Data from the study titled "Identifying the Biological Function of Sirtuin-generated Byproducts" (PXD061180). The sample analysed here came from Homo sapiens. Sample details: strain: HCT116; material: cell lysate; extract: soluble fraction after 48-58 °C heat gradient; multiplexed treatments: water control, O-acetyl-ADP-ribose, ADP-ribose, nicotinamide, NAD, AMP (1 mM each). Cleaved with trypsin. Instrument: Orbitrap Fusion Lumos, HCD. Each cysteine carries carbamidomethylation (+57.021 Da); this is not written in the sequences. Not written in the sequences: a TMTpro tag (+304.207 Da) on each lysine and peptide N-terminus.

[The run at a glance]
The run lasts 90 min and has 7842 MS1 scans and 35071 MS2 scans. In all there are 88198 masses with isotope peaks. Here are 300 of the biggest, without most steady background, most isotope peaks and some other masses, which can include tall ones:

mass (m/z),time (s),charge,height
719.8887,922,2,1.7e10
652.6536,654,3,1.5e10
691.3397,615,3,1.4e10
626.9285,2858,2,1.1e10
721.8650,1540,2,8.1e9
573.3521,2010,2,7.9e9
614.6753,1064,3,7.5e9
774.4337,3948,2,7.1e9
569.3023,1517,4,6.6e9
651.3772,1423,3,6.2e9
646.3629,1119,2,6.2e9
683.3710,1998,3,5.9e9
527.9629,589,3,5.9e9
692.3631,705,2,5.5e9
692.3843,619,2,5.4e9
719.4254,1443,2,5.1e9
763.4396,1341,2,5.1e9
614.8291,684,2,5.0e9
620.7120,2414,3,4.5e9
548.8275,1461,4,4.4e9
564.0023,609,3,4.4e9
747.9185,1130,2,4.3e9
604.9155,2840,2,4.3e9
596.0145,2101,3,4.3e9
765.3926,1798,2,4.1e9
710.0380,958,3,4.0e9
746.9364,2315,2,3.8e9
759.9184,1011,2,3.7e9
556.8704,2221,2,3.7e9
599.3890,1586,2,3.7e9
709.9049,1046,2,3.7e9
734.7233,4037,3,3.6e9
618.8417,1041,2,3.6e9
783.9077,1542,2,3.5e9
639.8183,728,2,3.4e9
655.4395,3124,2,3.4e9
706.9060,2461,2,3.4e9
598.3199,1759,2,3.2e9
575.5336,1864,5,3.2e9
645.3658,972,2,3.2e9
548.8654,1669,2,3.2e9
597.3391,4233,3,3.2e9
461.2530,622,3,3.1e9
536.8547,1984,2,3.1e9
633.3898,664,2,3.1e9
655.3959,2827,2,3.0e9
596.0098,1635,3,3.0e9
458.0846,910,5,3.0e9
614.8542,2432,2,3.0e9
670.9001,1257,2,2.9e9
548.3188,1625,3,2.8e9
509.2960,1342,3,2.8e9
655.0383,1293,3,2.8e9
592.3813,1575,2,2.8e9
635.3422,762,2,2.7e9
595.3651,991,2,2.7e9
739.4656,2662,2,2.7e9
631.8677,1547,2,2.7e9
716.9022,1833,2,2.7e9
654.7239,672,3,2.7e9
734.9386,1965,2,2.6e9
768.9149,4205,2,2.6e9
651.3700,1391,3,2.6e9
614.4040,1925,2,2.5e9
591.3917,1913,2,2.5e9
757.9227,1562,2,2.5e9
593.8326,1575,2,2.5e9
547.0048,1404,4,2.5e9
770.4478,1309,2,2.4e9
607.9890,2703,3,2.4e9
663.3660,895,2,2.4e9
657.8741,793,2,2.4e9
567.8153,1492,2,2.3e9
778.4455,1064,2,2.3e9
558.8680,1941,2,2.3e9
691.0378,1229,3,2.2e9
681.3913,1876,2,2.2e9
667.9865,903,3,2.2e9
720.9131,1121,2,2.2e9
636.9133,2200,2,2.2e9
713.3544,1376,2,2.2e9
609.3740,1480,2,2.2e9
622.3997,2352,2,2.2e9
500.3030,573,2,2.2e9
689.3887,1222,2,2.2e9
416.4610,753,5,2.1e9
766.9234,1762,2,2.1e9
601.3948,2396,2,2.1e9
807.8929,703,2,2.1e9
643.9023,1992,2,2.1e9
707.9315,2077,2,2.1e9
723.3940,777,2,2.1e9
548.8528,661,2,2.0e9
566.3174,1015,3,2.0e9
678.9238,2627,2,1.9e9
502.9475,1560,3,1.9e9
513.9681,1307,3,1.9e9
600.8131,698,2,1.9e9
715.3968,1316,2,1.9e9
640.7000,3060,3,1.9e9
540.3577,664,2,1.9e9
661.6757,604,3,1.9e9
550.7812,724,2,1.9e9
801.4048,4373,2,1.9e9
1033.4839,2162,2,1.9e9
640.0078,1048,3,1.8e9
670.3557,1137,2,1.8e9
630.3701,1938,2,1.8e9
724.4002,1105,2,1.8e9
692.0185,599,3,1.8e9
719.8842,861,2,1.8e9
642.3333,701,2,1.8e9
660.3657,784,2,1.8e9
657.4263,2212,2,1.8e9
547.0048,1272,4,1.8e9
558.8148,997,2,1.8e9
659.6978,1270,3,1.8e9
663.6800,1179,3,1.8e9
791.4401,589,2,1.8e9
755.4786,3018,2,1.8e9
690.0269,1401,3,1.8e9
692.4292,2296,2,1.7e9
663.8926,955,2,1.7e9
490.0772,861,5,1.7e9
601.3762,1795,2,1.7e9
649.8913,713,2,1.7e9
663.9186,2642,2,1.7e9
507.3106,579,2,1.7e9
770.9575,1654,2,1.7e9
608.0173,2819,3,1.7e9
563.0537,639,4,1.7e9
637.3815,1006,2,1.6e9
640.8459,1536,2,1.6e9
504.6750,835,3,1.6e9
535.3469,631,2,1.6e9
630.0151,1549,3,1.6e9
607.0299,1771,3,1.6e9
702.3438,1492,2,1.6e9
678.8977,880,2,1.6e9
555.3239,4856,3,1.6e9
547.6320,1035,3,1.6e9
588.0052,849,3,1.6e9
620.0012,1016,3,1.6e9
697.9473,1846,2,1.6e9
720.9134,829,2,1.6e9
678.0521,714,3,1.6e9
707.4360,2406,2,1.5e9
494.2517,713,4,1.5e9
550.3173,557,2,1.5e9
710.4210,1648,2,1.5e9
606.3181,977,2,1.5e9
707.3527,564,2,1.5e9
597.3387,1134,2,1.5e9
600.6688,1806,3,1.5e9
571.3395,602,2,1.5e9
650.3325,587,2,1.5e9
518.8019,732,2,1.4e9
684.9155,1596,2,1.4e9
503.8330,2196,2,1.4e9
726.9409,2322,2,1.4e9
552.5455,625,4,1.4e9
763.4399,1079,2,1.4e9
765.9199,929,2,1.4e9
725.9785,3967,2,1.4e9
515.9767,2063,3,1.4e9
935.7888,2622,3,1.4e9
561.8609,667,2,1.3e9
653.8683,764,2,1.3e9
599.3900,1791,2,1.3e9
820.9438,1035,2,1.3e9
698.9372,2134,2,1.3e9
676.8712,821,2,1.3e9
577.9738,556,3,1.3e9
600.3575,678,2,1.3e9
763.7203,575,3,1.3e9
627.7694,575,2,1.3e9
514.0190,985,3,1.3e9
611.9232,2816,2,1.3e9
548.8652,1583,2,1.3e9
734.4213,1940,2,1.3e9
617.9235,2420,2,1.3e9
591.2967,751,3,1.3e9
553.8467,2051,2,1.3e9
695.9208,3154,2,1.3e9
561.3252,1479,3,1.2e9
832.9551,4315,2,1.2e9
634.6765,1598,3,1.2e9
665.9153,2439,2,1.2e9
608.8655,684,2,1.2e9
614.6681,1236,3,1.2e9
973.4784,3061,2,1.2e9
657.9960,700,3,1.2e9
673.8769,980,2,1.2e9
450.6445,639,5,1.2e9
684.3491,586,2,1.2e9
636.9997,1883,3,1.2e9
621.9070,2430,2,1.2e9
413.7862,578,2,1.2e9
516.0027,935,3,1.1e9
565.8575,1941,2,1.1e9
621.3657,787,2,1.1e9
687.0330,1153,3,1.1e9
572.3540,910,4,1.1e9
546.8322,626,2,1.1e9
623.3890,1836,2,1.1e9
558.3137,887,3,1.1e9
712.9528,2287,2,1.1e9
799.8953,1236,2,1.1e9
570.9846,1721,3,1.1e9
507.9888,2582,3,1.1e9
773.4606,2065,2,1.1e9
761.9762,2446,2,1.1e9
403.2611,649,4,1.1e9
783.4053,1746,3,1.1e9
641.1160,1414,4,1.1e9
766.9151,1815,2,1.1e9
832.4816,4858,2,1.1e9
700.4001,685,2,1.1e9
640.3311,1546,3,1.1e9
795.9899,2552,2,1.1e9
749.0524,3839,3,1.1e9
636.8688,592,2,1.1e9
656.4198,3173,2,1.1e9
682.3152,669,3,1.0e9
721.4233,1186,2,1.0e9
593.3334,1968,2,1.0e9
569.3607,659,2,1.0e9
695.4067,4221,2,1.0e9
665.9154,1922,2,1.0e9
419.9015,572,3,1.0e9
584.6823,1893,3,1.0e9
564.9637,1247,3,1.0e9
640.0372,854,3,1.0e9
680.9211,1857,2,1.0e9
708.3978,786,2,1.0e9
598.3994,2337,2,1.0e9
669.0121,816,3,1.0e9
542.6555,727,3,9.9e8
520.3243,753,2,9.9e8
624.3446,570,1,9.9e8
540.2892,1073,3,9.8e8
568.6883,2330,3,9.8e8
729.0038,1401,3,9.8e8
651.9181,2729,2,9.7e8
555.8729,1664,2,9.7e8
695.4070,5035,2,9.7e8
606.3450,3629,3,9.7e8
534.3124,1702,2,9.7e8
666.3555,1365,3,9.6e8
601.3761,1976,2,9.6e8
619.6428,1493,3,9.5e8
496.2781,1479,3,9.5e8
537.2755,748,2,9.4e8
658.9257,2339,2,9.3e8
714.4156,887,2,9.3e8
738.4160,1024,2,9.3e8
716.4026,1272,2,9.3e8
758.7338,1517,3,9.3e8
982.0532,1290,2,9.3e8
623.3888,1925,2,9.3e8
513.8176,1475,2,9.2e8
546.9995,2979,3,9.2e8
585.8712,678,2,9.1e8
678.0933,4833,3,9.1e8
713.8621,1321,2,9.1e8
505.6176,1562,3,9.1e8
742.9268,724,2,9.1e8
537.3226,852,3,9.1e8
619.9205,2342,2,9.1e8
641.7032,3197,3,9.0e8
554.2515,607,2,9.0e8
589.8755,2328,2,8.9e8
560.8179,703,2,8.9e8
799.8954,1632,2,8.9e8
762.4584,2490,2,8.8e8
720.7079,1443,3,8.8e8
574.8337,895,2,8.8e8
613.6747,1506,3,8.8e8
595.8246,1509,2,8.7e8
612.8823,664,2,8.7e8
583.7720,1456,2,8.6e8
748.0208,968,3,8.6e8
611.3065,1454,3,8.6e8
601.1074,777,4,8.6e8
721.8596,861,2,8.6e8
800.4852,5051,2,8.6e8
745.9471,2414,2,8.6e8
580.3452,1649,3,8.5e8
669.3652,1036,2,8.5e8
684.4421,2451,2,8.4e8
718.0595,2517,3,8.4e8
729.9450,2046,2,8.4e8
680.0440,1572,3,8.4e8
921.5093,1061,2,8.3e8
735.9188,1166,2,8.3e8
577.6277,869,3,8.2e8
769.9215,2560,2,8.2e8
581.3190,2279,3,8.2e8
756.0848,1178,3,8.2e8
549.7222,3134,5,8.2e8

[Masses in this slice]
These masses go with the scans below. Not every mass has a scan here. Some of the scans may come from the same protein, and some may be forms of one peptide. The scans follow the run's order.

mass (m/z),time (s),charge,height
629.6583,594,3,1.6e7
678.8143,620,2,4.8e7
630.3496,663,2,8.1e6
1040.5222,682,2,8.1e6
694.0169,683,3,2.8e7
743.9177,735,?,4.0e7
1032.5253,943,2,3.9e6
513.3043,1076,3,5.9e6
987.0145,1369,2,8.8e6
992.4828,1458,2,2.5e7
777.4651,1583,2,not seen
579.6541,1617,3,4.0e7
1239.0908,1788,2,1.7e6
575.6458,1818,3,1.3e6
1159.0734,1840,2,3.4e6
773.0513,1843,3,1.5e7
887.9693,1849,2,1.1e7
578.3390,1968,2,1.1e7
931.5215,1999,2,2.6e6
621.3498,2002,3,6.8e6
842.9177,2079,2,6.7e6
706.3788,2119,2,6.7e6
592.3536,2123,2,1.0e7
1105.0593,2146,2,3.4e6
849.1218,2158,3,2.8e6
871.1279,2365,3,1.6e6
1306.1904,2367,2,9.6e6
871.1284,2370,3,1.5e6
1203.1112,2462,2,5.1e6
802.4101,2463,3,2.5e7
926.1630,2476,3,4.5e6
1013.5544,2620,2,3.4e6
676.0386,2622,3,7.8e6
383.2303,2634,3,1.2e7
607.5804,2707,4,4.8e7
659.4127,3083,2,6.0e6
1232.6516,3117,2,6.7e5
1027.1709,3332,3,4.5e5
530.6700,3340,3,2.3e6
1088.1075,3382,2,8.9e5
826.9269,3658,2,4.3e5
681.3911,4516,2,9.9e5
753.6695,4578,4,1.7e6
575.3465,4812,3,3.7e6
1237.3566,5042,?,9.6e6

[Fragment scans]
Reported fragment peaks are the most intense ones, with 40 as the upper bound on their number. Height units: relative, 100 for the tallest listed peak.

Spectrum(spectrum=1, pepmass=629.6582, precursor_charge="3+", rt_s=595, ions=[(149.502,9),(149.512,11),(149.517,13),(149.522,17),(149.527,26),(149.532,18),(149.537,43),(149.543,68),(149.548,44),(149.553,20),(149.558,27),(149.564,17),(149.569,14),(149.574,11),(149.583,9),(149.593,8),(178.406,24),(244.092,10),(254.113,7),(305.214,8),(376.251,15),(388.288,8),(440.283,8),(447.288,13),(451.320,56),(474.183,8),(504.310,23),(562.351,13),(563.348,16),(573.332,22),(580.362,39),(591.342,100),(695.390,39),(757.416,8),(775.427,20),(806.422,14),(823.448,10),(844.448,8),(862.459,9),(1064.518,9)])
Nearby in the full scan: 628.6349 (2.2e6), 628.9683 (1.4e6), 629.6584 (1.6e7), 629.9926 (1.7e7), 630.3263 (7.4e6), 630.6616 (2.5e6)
Assignments:
591.342 b4
451.320 y1
695.390 y3
580.362 y2
504.310 b3
573.332 b4-H2O
775.427 b6
563.348 a4
376.251 b1
806.422 y4-NH3
447.288 b2
562.351 y2-H2O
823.448 y4
244.092 int DQ
1064.518 b9
862.459 b7
474.183 int PSSSD
844.448 b7-H2O
757.416 b6-H2O
305.214 whole tag
ID: AAGSPSSSDQDEK, probability 0.99

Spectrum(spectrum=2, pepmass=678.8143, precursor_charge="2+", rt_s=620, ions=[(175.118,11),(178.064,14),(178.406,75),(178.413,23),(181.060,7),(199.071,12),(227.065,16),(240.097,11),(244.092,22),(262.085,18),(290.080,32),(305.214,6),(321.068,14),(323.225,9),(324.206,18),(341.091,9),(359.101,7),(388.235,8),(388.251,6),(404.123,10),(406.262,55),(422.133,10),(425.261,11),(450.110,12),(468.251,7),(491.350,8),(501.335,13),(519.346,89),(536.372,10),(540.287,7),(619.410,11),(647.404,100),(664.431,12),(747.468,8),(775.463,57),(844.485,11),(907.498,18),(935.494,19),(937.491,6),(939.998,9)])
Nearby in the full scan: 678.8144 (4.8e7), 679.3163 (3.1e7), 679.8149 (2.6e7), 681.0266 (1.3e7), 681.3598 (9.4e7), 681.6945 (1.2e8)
Assignments:
647.404 b3
519.346 b2
775.463 b4
406.262 b1
290.080 int CE
244.092 y2-H2O
935.494 b5
262.085 int CE-CO
907.498 a5
321.068 int CC
501.335 b2-H2O
450.110 int CCE
619.410 a3
422.133 y3
404.123 y3-H2O
491.350 a2
747.468 a4
305.214 whole tag
ID: TIQQCCEN, probability 0.98

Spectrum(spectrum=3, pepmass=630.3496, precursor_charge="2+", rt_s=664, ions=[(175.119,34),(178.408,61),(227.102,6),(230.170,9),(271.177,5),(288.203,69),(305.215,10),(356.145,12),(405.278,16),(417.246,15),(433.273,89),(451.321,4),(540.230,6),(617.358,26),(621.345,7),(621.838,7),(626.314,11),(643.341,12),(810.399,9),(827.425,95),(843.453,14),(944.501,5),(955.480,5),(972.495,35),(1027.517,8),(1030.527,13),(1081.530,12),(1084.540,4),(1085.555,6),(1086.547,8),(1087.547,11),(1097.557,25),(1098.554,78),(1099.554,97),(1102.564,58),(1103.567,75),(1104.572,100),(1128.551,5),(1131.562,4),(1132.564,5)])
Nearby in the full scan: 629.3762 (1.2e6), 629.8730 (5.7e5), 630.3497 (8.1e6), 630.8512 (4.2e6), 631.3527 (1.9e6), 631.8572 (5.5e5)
Assignments:
827.425 y7
433.273 b1
288.203 y2
972.495 b6
175.119 y1
617.358 b3
405.278 a1
417.246 y3
843.453 b5
356.145 int PEE
643.341 y5
626.314 y5-NH3
305.215 whole tag
810.399 y7-NH3
621.345 precursor-H2O²⁺
621.838 precursor-NH3²⁺
540.230 int PSPEE
227.102 int PE
271.177 y2-NH3
944.501 a6
ID: QPSPEEIR, probability 0.98

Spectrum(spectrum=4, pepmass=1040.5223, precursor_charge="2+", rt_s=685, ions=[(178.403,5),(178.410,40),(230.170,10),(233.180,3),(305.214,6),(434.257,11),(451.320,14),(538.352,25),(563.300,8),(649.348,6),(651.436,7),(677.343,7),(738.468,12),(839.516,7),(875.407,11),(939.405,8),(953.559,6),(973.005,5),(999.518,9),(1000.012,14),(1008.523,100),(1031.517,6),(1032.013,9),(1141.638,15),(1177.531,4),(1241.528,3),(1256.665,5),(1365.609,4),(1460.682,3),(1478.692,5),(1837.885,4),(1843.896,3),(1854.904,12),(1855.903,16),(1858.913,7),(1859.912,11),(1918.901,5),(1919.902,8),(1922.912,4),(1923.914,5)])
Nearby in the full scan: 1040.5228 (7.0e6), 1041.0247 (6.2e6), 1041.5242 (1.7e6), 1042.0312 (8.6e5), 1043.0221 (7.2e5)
Assignments:
1008.523 precursor-CH4SO²⁺
538.352 y2
1141.638 y8
451.320 y1
738.468 y4
875.407 b5-CH4SO
434.257 b1
1032.013 precursor-NH3²⁺
939.405 b5
563.300 b2
677.343 b3
651.436 y3
839.516 y5
649.348 a3
305.214 whole tag
953.559 y6
1031.517 precursor-H2O²⁺
1478.692 b11-CH4SO
1256.665 y9
1365.609 b10-CH4SO
1177.531 b8-CH4SO
1241.528 b8
ID: EENM[Oxidation]DTSNTSISK, probability 0.99

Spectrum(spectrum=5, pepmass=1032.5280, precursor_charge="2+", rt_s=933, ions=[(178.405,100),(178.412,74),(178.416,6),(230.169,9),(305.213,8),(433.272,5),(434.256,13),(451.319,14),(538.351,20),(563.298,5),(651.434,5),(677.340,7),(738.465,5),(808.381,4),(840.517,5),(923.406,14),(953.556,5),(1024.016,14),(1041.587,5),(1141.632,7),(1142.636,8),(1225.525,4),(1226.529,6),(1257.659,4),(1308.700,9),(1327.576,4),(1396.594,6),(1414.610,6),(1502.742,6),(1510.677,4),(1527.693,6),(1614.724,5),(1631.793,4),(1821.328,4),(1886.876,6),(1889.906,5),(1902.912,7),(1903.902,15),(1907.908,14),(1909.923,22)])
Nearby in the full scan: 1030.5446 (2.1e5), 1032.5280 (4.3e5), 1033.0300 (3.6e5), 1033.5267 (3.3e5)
Relative to scan 4, the neutral mass is about 15.99 Da lighter. Shared peaks include scan 4's b2, b3, y1, y2, y3, y4, y6 and y8. Moved by the same mass: scan 4's b5 to 923.406, b8 to 1225.525.
Assignments:
538.351 y2
923.406 b5
451.319 y1
1024.016 precursor-NH3²⁺
434.256 b1
1142.636 y8 iso1
305.213 whole tag
1141.632 y8
677.340 b3
1226.529 b8 iso1
738.465 y4
563.298 b2
651.434 y3
953.556 y6
1225.525 b8
808.381 b4
ID: EENMDTSNTSISK, probability 0.99

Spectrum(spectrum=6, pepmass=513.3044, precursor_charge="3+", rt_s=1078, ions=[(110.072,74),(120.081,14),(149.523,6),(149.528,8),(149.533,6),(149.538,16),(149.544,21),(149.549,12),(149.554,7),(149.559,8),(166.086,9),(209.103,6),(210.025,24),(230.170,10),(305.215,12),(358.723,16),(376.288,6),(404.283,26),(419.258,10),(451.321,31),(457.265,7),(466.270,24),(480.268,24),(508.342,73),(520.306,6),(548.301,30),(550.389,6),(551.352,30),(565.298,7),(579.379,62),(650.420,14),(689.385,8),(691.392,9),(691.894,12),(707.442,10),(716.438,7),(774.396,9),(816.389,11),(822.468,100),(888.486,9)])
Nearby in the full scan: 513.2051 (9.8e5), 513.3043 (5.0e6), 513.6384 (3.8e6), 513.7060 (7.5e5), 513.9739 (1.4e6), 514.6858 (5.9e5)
Assignments:
822.468 b5
110.072 imm. H
508.342 y2
579.379 y3
451.321 y1
551.352 b2
404.283 b1
480.268 b6²⁺
358.723 y4²⁺
650.420 b3
120.081 imm. F
305.215 whole tag
707.442 b4
888.486 y6
716.438 y4
376.288 a1
209.103 int HA
ID: VFVGDHAGK, probability 0.99

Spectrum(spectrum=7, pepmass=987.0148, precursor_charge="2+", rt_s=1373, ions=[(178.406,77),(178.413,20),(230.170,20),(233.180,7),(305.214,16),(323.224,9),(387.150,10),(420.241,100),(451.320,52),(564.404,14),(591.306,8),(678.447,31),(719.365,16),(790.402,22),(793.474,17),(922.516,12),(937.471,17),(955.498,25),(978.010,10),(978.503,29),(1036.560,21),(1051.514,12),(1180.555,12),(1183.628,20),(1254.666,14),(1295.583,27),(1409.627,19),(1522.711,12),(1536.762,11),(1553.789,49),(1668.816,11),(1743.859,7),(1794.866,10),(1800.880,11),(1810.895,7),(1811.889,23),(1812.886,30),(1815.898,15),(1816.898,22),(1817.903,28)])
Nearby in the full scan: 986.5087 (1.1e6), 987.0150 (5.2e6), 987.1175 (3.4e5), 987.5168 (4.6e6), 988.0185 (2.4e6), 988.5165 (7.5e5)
Assignments:
420.241 b1
451.320 y1
1553.789 y11
678.447 y3
978.503 precursor-NH3²⁺
1295.583 b9
790.402 b5
1036.560 y6
1183.628 y7
1409.627 b10
937.471 b6
793.474 y4
305.214 whole tag
719.365 b4
564.404 y2
1254.666 y8
922.516 y5
1180.555 b8
1522.711 b11
1051.514 b7
1536.762 y11-NH3
978.010 precursor-H2O²⁺
591.306 b3
ID: N[Deamidated]GNQAFNEDNLK, probability 0.99

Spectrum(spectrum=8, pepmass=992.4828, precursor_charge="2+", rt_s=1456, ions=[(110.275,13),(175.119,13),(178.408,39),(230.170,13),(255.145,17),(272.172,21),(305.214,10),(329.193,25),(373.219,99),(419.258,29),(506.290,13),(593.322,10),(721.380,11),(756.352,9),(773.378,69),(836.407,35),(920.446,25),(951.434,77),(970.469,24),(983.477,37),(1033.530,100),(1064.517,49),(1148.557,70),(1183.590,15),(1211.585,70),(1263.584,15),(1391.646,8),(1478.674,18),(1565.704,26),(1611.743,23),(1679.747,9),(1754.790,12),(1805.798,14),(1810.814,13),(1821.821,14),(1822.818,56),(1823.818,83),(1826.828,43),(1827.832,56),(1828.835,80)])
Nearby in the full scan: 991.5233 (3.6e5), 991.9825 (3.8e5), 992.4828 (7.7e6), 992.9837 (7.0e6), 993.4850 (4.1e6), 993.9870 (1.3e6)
Assignments:
1033.530 y9
373.219 y3
951.434 b6
1211.585 b8
1148.557 y10
773.378 y7
1064.517 b7
983.477 precursor-H2O²⁺
836.407 b5
419.258 b1
1565.704 y14
920.446 y8
1611.743 b12
272.172 y2
1478.674 y13
255.145 y2-NH3
1183.590 a8
1263.584 y11
506.290 b2
175.119 y1
721.380 b4
593.322 b3
305.214 whole tag
756.352 y7-NH3
1391.646 y12
ID: NSSQDDLFPTSDTPR, probability 0.99

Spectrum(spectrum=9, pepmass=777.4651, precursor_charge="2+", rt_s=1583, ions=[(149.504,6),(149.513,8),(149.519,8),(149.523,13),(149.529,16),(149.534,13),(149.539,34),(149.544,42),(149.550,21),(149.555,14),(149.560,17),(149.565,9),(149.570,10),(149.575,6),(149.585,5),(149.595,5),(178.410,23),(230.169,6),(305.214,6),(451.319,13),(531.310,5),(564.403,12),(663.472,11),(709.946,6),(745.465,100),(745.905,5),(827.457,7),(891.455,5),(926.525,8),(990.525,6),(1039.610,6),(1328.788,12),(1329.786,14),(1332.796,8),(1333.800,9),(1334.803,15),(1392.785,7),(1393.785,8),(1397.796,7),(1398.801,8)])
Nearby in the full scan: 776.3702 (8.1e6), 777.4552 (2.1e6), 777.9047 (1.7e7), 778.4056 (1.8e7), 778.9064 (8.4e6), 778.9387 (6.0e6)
Assignments:
745.465 precursor-CH4SO²⁺
451.319 y1
564.403 y2
663.472 y3
926.525 b6-CH4SO
827.457 b5-CH4SO
990.525 b6
1039.610 b7-CH4SO
305.214 whole tag
891.455 b5
531.310 b2
ID: PEM[Oxidation]NVVLK, probability 0.75; another sequence or form, probability 0.25

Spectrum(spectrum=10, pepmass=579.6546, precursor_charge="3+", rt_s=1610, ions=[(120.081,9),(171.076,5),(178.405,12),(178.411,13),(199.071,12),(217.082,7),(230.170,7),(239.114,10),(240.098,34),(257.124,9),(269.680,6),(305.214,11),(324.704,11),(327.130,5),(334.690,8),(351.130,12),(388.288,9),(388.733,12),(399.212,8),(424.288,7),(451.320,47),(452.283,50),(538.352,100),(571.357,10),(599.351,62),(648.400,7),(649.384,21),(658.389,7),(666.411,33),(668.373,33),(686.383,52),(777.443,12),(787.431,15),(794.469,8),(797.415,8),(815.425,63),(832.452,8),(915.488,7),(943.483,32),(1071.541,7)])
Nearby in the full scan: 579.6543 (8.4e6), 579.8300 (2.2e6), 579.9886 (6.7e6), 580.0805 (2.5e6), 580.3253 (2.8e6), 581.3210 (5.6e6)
Assignments:
538.352 y2
815.425 b4
599.351 b2
686.383 b3
452.283 b1
451.320 y1
666.411 y3
668.373 b3-H2O
943.483 b5
649.384 y3-NH3
787.431 a4
777.443 y4-NH3
199.071 int SE-H2O
388.733 y4-H2O²⁺
305.214 whole tag
324.704 y3-H2O²⁺
571.357 a2
257.124 int QQ
120.081 imm. F
794.469 y4
797.415 b4-H2O
424.288 a1
217.082 int SE
1071.541 b6
648.400 y3-H2O
658.389 a3
915.488 a5
269.680 y2²⁺
ID: FFSEQQQSK, probability 0.99

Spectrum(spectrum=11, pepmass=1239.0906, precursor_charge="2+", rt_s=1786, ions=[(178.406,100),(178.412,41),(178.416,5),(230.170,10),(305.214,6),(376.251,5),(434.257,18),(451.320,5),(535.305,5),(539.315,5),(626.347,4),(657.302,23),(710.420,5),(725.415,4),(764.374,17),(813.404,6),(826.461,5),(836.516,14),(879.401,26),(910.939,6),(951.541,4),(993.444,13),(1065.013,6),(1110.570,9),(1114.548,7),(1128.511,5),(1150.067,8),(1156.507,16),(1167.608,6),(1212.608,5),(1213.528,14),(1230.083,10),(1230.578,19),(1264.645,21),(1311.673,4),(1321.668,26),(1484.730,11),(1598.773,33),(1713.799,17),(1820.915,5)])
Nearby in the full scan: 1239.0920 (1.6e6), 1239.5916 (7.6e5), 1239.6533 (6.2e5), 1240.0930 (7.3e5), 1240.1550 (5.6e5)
Assignments:
1598.773 y15
1321.668 y13
879.401 b5
657.302 y6
1264.645 y12
1230.578 precursor-NH3²⁺
434.257 b1
764.374 b4
1713.799 y16
1156.507 b7
1213.528 b8
993.444 b6
1484.730 y14
1230.083 precursor-H2O²⁺
1110.570 y10
1150.067 b19²⁺
1114.548 b18²⁺
910.939 b14²⁺
305.214 whole tag
813.404 y7
1065.013 b17²⁺
1128.511 a7
535.305 b2
ID: ETNDDNYGPGPSLRPPNVAC, probability 0.99

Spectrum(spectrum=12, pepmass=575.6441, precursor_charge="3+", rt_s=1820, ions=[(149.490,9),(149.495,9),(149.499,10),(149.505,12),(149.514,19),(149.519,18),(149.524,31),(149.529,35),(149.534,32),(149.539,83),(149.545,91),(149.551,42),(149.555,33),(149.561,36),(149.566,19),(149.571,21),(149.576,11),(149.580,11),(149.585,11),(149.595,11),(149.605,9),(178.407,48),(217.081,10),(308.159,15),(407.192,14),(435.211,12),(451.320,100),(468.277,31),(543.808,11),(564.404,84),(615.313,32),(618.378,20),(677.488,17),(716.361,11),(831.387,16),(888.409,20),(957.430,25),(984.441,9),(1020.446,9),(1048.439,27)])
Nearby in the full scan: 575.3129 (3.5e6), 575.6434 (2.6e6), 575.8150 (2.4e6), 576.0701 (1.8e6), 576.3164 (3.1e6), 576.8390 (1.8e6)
Assignments:
451.320 y1
564.404 y2
615.313 b2
468.277 b1
1048.439 b6
888.409 b5
677.488 y3
831.387 b4
716.361 b3
1020.446 a6
984.441 b6-CH4SO
ID: YM[Oxidation]TDGCLLK, probability 0.99

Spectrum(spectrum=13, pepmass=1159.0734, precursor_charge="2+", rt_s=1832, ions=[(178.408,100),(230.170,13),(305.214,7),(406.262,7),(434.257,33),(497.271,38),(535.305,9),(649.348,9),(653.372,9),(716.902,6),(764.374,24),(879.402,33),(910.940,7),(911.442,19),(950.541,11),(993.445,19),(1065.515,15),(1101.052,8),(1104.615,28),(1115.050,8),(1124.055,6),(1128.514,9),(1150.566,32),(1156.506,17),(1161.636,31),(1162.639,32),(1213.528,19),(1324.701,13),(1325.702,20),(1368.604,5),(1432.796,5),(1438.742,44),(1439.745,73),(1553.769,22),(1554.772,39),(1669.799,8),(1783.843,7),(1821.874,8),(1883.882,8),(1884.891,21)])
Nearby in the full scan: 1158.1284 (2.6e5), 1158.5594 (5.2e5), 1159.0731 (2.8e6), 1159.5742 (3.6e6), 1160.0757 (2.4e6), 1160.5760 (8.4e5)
Compared with scan 11, this peptide measures about 160.03 Da lighter. Recurring here: that scan's b1, b2, b4, b5, b6, b7, b8 and b14²⁺. Moved by the same mass: that scan's y6 to 497.271 (y5 here), y7 to 653.372 (y6 here), y10 to 950.541 (y9 here), y12 to 1104.615 (y11 here), y13 to 1161.636 (y12 here).
Assignments:
1439.745 y14 iso1
1438.742 y14
1554.772 y15 iso1
497.271 y5
434.257 b1
879.402 b5
1162.639 y12 iso1
1150.566 precursor-NH3²⁺
1161.636 y12
1104.615 y11
764.374 b4
1553.769 y15
1325.702 y13 iso1
993.445 b6
1213.528 b8
1156.506 b7
1324.701 y13
950.541 y9
649.348 b3
653.372 y6
535.305 b2
1128.514 a7
1883.882 y18
305.214 whole tag
910.940 b14²⁺
406.262 a1
ID: ETNDDNYGPGPSLRPPNVA, probability 0.99

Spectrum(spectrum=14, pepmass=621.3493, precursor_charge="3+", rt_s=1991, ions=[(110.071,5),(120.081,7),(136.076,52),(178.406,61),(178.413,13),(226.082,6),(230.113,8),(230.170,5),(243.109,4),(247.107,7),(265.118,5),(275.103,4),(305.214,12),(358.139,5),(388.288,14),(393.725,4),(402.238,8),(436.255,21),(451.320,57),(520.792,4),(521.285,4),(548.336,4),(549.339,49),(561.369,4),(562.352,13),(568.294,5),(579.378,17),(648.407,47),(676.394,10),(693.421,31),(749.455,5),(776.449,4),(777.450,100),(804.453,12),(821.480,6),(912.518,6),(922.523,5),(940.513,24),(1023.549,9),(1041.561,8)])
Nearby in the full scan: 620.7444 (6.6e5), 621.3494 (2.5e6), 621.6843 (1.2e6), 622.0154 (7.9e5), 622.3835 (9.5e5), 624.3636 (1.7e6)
Assignments:
777.450 b4
451.320 y1
136.076 imm. Y
549.339 b2
648.407 b3
693.421 y3
940.513 b5
436.255 b1
579.378 y2
562.352 y2-NH3
804.453 y4-NH3
305.214 whole tag
676.394 y3-NH3
1023.549 b6-H2O
230.113 int TQ
1041.561 b6
247.107 int YT-H2O
821.480 y4
912.518 a5
749.455 a4
922.523 y5
265.118 int YT
243.109 int QN
561.369 y2-H2O
ID: MLVEYTQNQK, probability 0.99

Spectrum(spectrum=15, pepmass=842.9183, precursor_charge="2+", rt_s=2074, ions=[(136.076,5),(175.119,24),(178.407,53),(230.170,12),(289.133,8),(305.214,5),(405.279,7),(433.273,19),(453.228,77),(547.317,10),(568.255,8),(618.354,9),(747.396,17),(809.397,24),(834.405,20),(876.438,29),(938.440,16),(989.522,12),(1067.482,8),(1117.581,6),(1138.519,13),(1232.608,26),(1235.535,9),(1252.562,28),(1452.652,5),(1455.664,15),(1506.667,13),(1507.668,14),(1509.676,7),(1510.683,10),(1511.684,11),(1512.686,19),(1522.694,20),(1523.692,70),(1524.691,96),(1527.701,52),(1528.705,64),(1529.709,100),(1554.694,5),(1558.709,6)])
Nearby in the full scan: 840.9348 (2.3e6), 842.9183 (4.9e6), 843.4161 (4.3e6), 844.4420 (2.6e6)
Assignments:
453.228 y3
876.438 b5
1252.562 y10
1232.608 b8
809.397 y6
175.119 y1
834.405 precursor-NH3²⁺
433.273 b1
747.396 b4
938.440 y7
1138.519 y9
989.522 b6
547.317 b2
1235.535 y10-NH3
618.354 b3
568.255 y4
1067.482 y8
289.133 y2-NH3
405.279 a1
1117.581 b7
305.214 whole tag
ID: QNAEELQDFMR, probability 0.99

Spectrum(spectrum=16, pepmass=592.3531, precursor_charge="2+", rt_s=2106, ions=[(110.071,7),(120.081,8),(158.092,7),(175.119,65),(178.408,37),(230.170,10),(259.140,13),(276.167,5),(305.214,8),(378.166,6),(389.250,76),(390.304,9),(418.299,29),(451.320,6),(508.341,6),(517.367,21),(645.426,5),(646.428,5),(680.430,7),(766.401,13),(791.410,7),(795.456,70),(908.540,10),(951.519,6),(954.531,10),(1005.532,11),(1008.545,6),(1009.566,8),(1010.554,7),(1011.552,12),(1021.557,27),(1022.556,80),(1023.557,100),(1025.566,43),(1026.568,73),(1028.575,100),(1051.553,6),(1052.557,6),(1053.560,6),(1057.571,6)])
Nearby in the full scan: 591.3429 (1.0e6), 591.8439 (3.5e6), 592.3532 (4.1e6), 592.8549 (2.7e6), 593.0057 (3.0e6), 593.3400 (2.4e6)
Assignments:
389.250 y3
795.456 b4
175.119 y1
418.299 b1
517.367 b2
259.140 y2-NH3
908.540 b5
390.304 a1
305.214 whole tag
680.430 b3
158.092 y1-NH3
378.166 int VYD
276.167 y2
ID: LVYDITR, probability 0.99

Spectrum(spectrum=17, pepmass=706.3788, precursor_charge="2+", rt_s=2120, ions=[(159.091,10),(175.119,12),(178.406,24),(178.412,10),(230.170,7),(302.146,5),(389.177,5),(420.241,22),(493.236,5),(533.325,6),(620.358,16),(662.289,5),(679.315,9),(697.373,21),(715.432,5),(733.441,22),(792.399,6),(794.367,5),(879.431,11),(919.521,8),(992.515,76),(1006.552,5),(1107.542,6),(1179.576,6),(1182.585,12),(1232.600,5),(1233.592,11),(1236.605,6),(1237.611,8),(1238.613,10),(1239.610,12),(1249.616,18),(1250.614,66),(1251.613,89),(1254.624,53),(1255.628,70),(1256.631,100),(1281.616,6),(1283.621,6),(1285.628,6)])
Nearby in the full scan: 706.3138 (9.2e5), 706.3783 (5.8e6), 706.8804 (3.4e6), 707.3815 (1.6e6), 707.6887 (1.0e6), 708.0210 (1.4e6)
Assignments:
992.515 y9
420.241 b1
733.441 b4
697.373 precursor-H2O²⁺
620.358 b3
175.119 y1
879.431 y8
159.091 imm. W
679.315 y6
919.521 b5
533.325 b2
792.399 y7
493.236 y5
662.289 y6-NH3
1006.552 b6
715.432 b4-H2O
302.146 y3-NH3
389.177 y4-NH3
ID: DLSIWSSGSR, probability 0.99

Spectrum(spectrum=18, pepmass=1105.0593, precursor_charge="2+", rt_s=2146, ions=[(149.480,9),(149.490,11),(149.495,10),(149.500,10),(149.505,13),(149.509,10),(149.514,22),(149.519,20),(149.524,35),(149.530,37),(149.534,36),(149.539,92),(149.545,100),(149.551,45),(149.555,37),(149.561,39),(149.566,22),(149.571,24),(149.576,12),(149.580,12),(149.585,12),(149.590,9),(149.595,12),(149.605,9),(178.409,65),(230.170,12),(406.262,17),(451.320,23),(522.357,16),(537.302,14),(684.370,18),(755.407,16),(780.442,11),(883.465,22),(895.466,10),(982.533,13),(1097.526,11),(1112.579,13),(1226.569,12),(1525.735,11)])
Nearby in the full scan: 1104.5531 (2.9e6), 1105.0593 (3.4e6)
Assignments:
451.320 y1
883.465 b5
684.370 b3
406.262 b1
522.357 y2
755.407 b4
537.302 b2
982.533 b6
1226.569 y8
1097.526 y7
780.442 y4
895.466 y5
ID: TMFAQVESDDEEAK isolated at M+1, probability 0.99

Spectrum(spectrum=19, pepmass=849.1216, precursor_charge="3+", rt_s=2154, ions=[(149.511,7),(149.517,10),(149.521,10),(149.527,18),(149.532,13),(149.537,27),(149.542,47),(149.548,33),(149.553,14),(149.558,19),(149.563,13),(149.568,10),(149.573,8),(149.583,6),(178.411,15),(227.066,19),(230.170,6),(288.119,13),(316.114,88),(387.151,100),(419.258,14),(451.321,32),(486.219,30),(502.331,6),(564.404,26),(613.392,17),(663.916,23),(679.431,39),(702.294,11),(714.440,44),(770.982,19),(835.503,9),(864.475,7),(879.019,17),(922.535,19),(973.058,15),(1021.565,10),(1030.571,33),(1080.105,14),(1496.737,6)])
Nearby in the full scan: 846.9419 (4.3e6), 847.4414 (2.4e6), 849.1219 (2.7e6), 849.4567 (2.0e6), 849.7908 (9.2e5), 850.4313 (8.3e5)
Assignments: no assignments
ID: unknown

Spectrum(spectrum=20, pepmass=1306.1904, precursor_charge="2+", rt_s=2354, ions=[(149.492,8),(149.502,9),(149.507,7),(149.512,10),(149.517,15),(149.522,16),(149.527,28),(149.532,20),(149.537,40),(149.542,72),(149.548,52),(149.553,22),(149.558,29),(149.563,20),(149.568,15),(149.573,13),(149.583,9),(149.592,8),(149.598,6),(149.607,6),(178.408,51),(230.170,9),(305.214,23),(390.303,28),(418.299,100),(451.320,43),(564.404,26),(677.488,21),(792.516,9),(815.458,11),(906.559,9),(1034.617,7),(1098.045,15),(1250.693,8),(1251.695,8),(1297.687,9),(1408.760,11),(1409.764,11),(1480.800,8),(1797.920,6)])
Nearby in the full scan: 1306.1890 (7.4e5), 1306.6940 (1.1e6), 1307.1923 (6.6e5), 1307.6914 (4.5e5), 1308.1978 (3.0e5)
Assignments:
418.299 b1
451.320 y1
390.303 a1
564.404 y2
305.214 whole tag
677.488 y3
1409.764 y10 iso1
815.458 b5
1408.760 y10
1297.687 precursor-NH3²⁺
792.516 y4
906.559 y5
1251.695 y8 iso1
1250.693 y8
1034.617 y6
ID: LPGQDESTAGTSEQNDILK, probability 0.99

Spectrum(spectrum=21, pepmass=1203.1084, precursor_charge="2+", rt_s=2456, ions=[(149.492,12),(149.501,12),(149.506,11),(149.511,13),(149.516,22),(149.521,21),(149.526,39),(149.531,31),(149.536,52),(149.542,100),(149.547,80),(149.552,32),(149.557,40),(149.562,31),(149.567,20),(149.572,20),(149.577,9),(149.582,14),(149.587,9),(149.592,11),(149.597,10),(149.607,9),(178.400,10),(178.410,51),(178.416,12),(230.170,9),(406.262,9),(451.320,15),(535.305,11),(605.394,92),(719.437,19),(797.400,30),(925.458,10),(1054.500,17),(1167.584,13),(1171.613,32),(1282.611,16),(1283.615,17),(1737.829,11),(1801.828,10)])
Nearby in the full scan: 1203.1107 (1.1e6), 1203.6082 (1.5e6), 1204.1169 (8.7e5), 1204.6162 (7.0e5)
Assignments:
605.394 y3
797.400 b4
719.437 y4
1054.500 b6
1283.615 b8 iso1
1282.611 b8
451.320 y1
1167.584 b7
535.305 b2
925.458 b5
406.262 b1
ID: TEFDQEIDM[Oxidation]GSLNPGK, probability 0.99

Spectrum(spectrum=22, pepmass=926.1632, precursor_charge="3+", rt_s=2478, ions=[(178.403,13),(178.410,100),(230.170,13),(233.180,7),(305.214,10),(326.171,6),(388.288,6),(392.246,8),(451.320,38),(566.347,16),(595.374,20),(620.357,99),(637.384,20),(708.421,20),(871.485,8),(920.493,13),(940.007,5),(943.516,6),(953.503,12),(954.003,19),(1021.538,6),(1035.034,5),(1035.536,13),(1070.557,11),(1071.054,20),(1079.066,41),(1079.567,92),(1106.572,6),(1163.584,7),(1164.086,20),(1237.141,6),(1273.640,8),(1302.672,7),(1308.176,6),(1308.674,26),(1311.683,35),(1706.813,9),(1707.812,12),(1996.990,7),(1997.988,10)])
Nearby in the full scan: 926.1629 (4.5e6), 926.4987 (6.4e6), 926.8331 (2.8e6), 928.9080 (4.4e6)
Assignments:
620.357 b3
1079.567 y17²⁺ iso1
1079.066 y17²⁺
451.320 y1
637.384 y3
1071.054 b17²⁺ iso1
708.421 y4
954.003 b15²⁺ iso1
566.347 y2
920.493 precursor-NH3³⁺
953.503 b15²⁺
1070.557 b17²⁺
305.214 whole tag
871.485 y5
1273.640 y9
392.246 b1
1163.584 b19²⁺
1021.538 y16-H2O²⁺
326.171 int LDP
943.516 b6-NH3
1035.034 b16²⁺
ID: SLDPSRPVTFVSNSNYAADK, probability 0.90

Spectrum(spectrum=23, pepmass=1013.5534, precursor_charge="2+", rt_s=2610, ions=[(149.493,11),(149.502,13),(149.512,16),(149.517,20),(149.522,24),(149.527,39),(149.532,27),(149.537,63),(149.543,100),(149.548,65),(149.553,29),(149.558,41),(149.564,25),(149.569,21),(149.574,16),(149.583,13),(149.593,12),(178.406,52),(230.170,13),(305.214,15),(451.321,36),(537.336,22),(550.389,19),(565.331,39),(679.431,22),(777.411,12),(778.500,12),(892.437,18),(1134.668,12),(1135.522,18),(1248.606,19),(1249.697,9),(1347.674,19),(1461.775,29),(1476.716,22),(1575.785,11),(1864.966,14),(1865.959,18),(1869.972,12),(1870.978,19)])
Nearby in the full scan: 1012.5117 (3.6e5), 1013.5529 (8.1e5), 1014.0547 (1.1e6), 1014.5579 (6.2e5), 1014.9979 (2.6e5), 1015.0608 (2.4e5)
Assignments:
565.331 b2
451.321 y1
1461.775 y10
537.336 a2
1476.716 b10
679.431 y3
1248.606 b8
1347.674 b9
550.389 y2
1135.522 b7
892.437 b5
305.214 whole tag
778.500 y4
777.411 b4
1134.668 y7
1575.785 b11
1249.697 y8
ID: PYPDDENLVEVK, probability 0.99

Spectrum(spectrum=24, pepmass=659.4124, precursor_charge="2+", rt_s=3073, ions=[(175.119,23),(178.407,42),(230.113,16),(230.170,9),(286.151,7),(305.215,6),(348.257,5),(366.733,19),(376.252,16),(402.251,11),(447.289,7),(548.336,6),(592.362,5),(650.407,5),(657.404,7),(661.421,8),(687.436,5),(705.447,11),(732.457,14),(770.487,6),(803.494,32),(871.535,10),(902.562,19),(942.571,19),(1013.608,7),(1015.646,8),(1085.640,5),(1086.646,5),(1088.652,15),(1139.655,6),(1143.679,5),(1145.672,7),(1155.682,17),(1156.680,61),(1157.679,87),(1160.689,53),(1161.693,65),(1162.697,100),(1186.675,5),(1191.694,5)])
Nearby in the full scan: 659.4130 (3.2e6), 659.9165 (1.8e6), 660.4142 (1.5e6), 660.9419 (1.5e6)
Assignments:
803.494 b6
175.119 y1
902.562 b7
942.571 y9
376.252 b1
732.457 b5
871.535 y8
661.421 b4
1015.646 b8
447.289 b2
657.404 y6
286.151 y2-NH3
548.336 b3
770.487 y7
305.215 whole tag
348.257 a1
650.407 precursor-H2O²⁺
ID: AATLAAVLQR, probability 0.99

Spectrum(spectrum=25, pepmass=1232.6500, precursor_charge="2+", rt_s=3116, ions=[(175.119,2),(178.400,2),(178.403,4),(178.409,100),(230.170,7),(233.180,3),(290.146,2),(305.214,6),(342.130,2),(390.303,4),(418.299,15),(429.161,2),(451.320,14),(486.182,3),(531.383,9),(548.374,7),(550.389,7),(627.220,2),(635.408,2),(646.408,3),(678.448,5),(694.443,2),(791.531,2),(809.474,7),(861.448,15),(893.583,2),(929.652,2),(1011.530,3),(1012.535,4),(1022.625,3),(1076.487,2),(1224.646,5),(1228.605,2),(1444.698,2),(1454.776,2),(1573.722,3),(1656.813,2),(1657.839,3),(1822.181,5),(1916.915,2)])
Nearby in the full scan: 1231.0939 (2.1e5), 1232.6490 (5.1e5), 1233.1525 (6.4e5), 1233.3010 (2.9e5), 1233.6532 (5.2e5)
Assignments:
418.299 b1
451.320 y1
531.383 b2
550.389 y2
809.474 b4
305.214 whole tag
678.448 y3
390.303 a1
1011.530 b6
694.443 b3
791.531 y4
ID: IIYDSDSESEETLQVK, probability 0.99

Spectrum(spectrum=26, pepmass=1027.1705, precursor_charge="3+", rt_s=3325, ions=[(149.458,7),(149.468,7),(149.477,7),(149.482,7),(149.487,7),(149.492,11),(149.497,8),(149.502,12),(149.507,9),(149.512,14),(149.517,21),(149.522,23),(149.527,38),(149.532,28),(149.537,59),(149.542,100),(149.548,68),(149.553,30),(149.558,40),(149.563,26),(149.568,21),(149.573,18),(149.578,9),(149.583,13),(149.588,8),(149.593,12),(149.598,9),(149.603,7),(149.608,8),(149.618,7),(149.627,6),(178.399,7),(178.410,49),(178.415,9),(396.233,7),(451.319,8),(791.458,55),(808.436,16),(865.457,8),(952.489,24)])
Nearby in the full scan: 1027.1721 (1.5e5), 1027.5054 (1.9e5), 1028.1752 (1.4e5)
Assignments:
791.458 y4
952.489 b7
808.436 b5
451.319 y1
865.457 b6
396.233 y4²⁺
ID: SSSLEGSPDEFSNDFGQSLPNEK, probability 0.60; another sequence or form, probability 0.40

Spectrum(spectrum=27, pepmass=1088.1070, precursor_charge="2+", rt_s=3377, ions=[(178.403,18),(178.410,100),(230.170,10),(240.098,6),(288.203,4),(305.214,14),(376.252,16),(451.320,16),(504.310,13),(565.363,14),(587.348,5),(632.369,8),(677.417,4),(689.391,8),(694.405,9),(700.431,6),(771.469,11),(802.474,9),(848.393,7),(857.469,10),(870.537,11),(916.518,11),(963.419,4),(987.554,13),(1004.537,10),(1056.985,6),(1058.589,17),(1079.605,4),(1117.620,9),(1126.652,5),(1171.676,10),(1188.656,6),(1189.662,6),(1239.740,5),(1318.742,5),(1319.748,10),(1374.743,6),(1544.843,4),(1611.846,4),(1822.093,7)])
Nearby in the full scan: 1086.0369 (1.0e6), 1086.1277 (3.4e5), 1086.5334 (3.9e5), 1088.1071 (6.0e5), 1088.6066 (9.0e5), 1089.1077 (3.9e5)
Assignments:
1058.589 b8
376.252 b1
451.320 y1
305.214 whole tag
565.363 y2
987.554 b7
504.310 b2
916.518 b6
857.469 y4
1004.537 y5
1171.676 b9
1117.620 y6
802.474 b5
694.405 y3
632.369 b3
689.391 b4
1189.662 y7 iso1
1188.656 y7
1318.742 b10
ID: AQQGLNAALFYENK, probability 0.99

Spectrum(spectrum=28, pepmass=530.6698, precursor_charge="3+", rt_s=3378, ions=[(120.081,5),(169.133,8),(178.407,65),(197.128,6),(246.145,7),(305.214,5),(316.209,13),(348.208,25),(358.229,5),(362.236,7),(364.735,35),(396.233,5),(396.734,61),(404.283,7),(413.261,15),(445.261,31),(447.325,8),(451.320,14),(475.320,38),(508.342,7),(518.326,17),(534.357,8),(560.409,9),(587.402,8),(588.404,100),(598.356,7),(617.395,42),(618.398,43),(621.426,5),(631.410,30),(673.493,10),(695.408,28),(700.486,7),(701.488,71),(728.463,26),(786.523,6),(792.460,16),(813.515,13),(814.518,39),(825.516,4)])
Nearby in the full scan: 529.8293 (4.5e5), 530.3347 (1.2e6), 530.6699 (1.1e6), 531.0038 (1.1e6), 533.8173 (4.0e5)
Assignments:
588.404 b3
701.488 b4
396.734 y4²⁺
475.320 b2
364.735 y4-CH4SO²⁺
445.261 y5²⁺
631.410 y3-CH4SO
695.408 y3
728.463 y4-CH4SO
348.208 y3²⁺
792.460 y4
413.261 y5-CH4SO²⁺
451.320 y1
316.209 y3-CH4SO²⁺
673.493 a4
560.409 a3
534.357 y2-CH4SO
447.325 a2
362.236 b1
598.356 y2
305.214 whole tag
825.516 y5-CH4SO
ID: GLLLPPPM[Oxidation]K, probability 0.99

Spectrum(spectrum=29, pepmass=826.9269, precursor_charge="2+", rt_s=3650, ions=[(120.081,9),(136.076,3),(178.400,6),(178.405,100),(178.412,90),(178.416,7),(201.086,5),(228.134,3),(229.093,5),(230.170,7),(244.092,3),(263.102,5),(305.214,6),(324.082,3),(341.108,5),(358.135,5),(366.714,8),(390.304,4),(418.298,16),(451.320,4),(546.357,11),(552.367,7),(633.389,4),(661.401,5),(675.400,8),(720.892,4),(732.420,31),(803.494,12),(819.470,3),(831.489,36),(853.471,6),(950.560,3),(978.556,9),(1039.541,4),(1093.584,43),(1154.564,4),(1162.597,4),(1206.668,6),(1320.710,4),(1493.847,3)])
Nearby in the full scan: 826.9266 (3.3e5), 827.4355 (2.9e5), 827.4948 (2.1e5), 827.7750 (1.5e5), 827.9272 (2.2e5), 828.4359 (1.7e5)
Assignments:
1093.584 b7
831.489 b5
732.420 b4
418.298 b1
803.494 a5
546.357 b2
978.556 b6
120.081 imm. F
675.400 b3
305.214 whole tag
1206.668 b8
201.086 y2-H2O
358.135 int NNE
1320.710 b9
390.304 a1
950.560 a6
ID: IQEGVFDINNEA, probability 0.99

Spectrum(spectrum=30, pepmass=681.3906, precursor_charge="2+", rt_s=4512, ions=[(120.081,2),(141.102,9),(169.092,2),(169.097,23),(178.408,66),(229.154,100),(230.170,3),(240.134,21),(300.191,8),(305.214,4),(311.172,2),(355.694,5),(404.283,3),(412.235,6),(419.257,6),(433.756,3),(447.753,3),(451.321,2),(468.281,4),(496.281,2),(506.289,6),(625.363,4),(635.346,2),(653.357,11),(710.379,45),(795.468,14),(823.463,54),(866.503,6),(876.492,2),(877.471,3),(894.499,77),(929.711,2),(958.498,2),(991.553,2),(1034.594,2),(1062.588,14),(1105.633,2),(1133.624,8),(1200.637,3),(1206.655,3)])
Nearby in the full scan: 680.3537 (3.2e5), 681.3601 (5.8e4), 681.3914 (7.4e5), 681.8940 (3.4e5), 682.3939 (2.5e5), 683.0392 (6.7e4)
Assignments:
229.154 y2
894.499 b6
823.463 b5
710.379 b4
169.097 int AP
240.134 int APA
795.468 a5
1062.588 b8
653.357 b3
141.102 int AP-CO
1133.624 b9
300.191 y3
506.289 b2
866.503 a6
419.257 b1
468.281 y5
305.214 whole tag
625.363 a3
877.471 b6-NH3
991.553 b7
120.081 imm. F
311.172 int APAA
1105.633 a9
1034.594 a8
635.346 b3-H2O
876.492 b6-H2O
ID: NSFGLAPAAPL, probability 0.99

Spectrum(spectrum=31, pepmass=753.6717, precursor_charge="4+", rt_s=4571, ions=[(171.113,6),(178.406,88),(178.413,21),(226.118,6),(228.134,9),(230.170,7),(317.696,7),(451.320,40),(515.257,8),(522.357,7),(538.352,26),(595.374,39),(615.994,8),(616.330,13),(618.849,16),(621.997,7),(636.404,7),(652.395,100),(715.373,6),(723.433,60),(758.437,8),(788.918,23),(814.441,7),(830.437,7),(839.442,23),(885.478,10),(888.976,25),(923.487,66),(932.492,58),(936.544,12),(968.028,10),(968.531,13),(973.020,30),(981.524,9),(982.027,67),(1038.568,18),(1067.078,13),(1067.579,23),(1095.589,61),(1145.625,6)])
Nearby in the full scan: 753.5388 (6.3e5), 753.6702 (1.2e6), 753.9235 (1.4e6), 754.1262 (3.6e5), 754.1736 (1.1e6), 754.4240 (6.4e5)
Assignments:
652.395 y4
982.027 b15²⁺
923.487 b14-H2O²⁺
1095.589 b18²⁺
723.433 b4
932.492 b14²⁺
451.320 y1
595.374 y3
973.020 b15-H2O²⁺
538.352 y2
888.976 b13²⁺
839.442 b12²⁺
788.918 b11²⁺
1067.579 b17²⁺ iso1
1038.568 b16²⁺
618.849 b8²⁺
1067.078 b17²⁺
936.544 y8
981.524 b6
228.134 int IGG
636.404 b3
830.437 b12-H2O²⁺
317.696 y4-H2O²⁺
171.113 int IG
226.118 int PQ
ID: FALSEEVRPQDTVSVIGGVAGGSK, probability 0.99

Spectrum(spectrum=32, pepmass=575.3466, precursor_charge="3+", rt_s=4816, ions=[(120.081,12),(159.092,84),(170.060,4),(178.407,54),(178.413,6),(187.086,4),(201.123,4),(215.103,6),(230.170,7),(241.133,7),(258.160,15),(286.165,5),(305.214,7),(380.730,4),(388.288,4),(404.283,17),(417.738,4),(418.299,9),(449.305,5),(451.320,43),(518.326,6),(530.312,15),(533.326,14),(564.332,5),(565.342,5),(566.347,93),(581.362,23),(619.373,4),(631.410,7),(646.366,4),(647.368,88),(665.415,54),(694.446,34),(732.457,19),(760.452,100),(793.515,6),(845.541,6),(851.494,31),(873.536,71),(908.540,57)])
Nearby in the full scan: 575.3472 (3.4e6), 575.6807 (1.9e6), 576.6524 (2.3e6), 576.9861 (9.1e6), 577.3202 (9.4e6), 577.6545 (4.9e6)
Assignments:
760.452 b4
566.347 y2
647.368 b3
159.092 imm. W
873.536 b5
665.415 y3
451.320 y1
851.494 y4
732.457 a4
404.283 b1
533.326 b2
305.214 whole tag
845.541 a5
215.103 int VD
619.373 a3
417.738 y4-NH3²⁺
ID: VENLLWVDK, probability 0.99

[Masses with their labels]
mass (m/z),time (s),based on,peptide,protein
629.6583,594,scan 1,AAGSPSSSDQDEK,PRRC2C
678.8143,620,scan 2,TIQQCCEN,NPEPPS
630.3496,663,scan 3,QPSPEEIR,PRRC2C
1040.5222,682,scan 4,EENM[Oxidation]DTSNTSISK,LARP7
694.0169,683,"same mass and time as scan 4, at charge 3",EENM[Oxidation]DTSNTSISK,LARP7
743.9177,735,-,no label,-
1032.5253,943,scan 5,EENMDTSNTSISK,LARP7
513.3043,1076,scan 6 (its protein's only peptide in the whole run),VFVGDHAGK,HPS5 (rests on one peptide)
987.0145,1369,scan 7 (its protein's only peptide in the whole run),N[Deamidated]GNQAFNEDNLK,LAMTOR2 (rests on one peptide)
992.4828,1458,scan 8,NSSQDDLFPTSDTPR,RPAP3
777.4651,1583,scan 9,PEM[Oxidation]NVVLK (uncertain),"NPEPPS, if the peptide is right"
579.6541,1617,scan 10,FFSEQQQSK,PRRC2C
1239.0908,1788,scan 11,ETNDDNYGPGPSLRPPNVAC,PRRC2C
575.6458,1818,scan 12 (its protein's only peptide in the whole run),YM[Oxidation]TDGCLLK,DHX40 (rests on one peptide)
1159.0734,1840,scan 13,ETNDDNYGPGPSLRPPNVA,PRRC2C
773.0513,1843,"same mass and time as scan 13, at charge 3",ETNDDNYGPGPSLRPPNVA,PRRC2C
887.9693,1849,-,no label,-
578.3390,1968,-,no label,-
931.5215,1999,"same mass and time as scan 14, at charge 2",MLVEYTQNQK,RPRD1B
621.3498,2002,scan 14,MLVEYTQNQK,RPRD1B
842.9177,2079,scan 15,QNAEELQDFMR,RPAP3
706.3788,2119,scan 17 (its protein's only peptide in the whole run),DLSIWSSGSR,MADD (rests on one peptide)
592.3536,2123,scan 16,LVYDITR,RAB2A (or a close relative)
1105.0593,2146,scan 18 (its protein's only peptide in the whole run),TMFAQVESDDEEAK isolated at M+1,WDR70 (rests on one peptide)
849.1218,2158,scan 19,no label,-
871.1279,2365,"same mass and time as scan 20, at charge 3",LPGQDESTAGTSEQNDILK,PRRC2C
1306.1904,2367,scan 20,LPGQDESTAGTSEQNDILK,PRRC2C
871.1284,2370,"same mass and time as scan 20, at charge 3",LPGQDESTAGTSEQNDILK,PRRC2C
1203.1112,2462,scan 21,TEFDQEIDM[Oxidation]GSLNPGK,HK2
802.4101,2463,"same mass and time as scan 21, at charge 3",TEFDQEIDM[Oxidation]GSLNPGK,HK2
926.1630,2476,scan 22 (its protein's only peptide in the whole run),SLDPSRPVTFVSNSNYAADK,GUSB (rests on one peptide)
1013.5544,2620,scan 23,PYPDDENLVEVK,NPEPPS (or a close relative)
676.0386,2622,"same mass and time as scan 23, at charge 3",PYPDDENLVEVK,NPEPPS (or a close relative)
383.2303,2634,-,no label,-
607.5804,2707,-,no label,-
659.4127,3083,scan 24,AATLAAVLQR,HK2
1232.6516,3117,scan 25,IIYDSDSESEETLQVK,RFC1
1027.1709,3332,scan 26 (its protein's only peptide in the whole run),SSSLEGSPDEFSNDFGQSLPNEK (uncertain),"CASP8, if the peptide is right (rests on one peptide)"
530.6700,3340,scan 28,GLLLPPPM[Oxidation]K,EIF5B
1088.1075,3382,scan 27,AQQGLNAALFYENK,EIF5B
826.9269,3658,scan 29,IQEGVFDINNEA,RAB2A
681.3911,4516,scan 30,NSFGLAPAAPL,AP1B1
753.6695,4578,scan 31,FALSEEVRPQDTVSVIGGVAGGSK,NPEPPS
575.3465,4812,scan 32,VENLLWVDK,RFC1
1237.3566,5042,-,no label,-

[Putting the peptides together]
- Scans 1, 3, 10, 11, 13 and 20: 6 peptides of Protein PRRC2C (PRRC2C, Q9Y520). These scans cover residues 158-177, 184-215, 498-505 and 2824-2832 of its 2896 residues.
- Scans 2, 23 and 31: 3 peptides of Puromycin-sensitive aminopeptidase (NPEPPS, P55786). These scans cover residues 223-234, 798-821 and 883-890 of its 919 residues. 1 of the peptides could also come from a close relative. Scan 9 may belong here too.
- Scans 8 and 15: 2 peptides of RNA polymerase II-associated protein 3 (RPAP3, Q9H6T3). These scans cover residues 16-26 and 479-493 of its 665 residues.
- Scans 16 and 29: 2 peptides of Ras-related protein Rab-2A (RAB2A, P61019). These scans cover residues 84-90 and 171-182 of its 212 residues. 1 of the peptides could also come from a close relative.
- Scans 21 and 24: 2 peptides of Hexokinase-2 (HK2, P52789). These scans cover residues 275-290 and 387-396 of its 917 residues.
- Scans 25 and 32: 2 peptides of Replication factor C subunit 1 (RFC1, P35251). These scans cover residues 65-80 and 581-589 of its 1148 residues.
- Scans 27 and 28: 2 peptides of Eukaryotic translation initiation factor 5B (EIF5B, O60841). These scans cover residues 799-812 and 903-911 of its 1220 residues.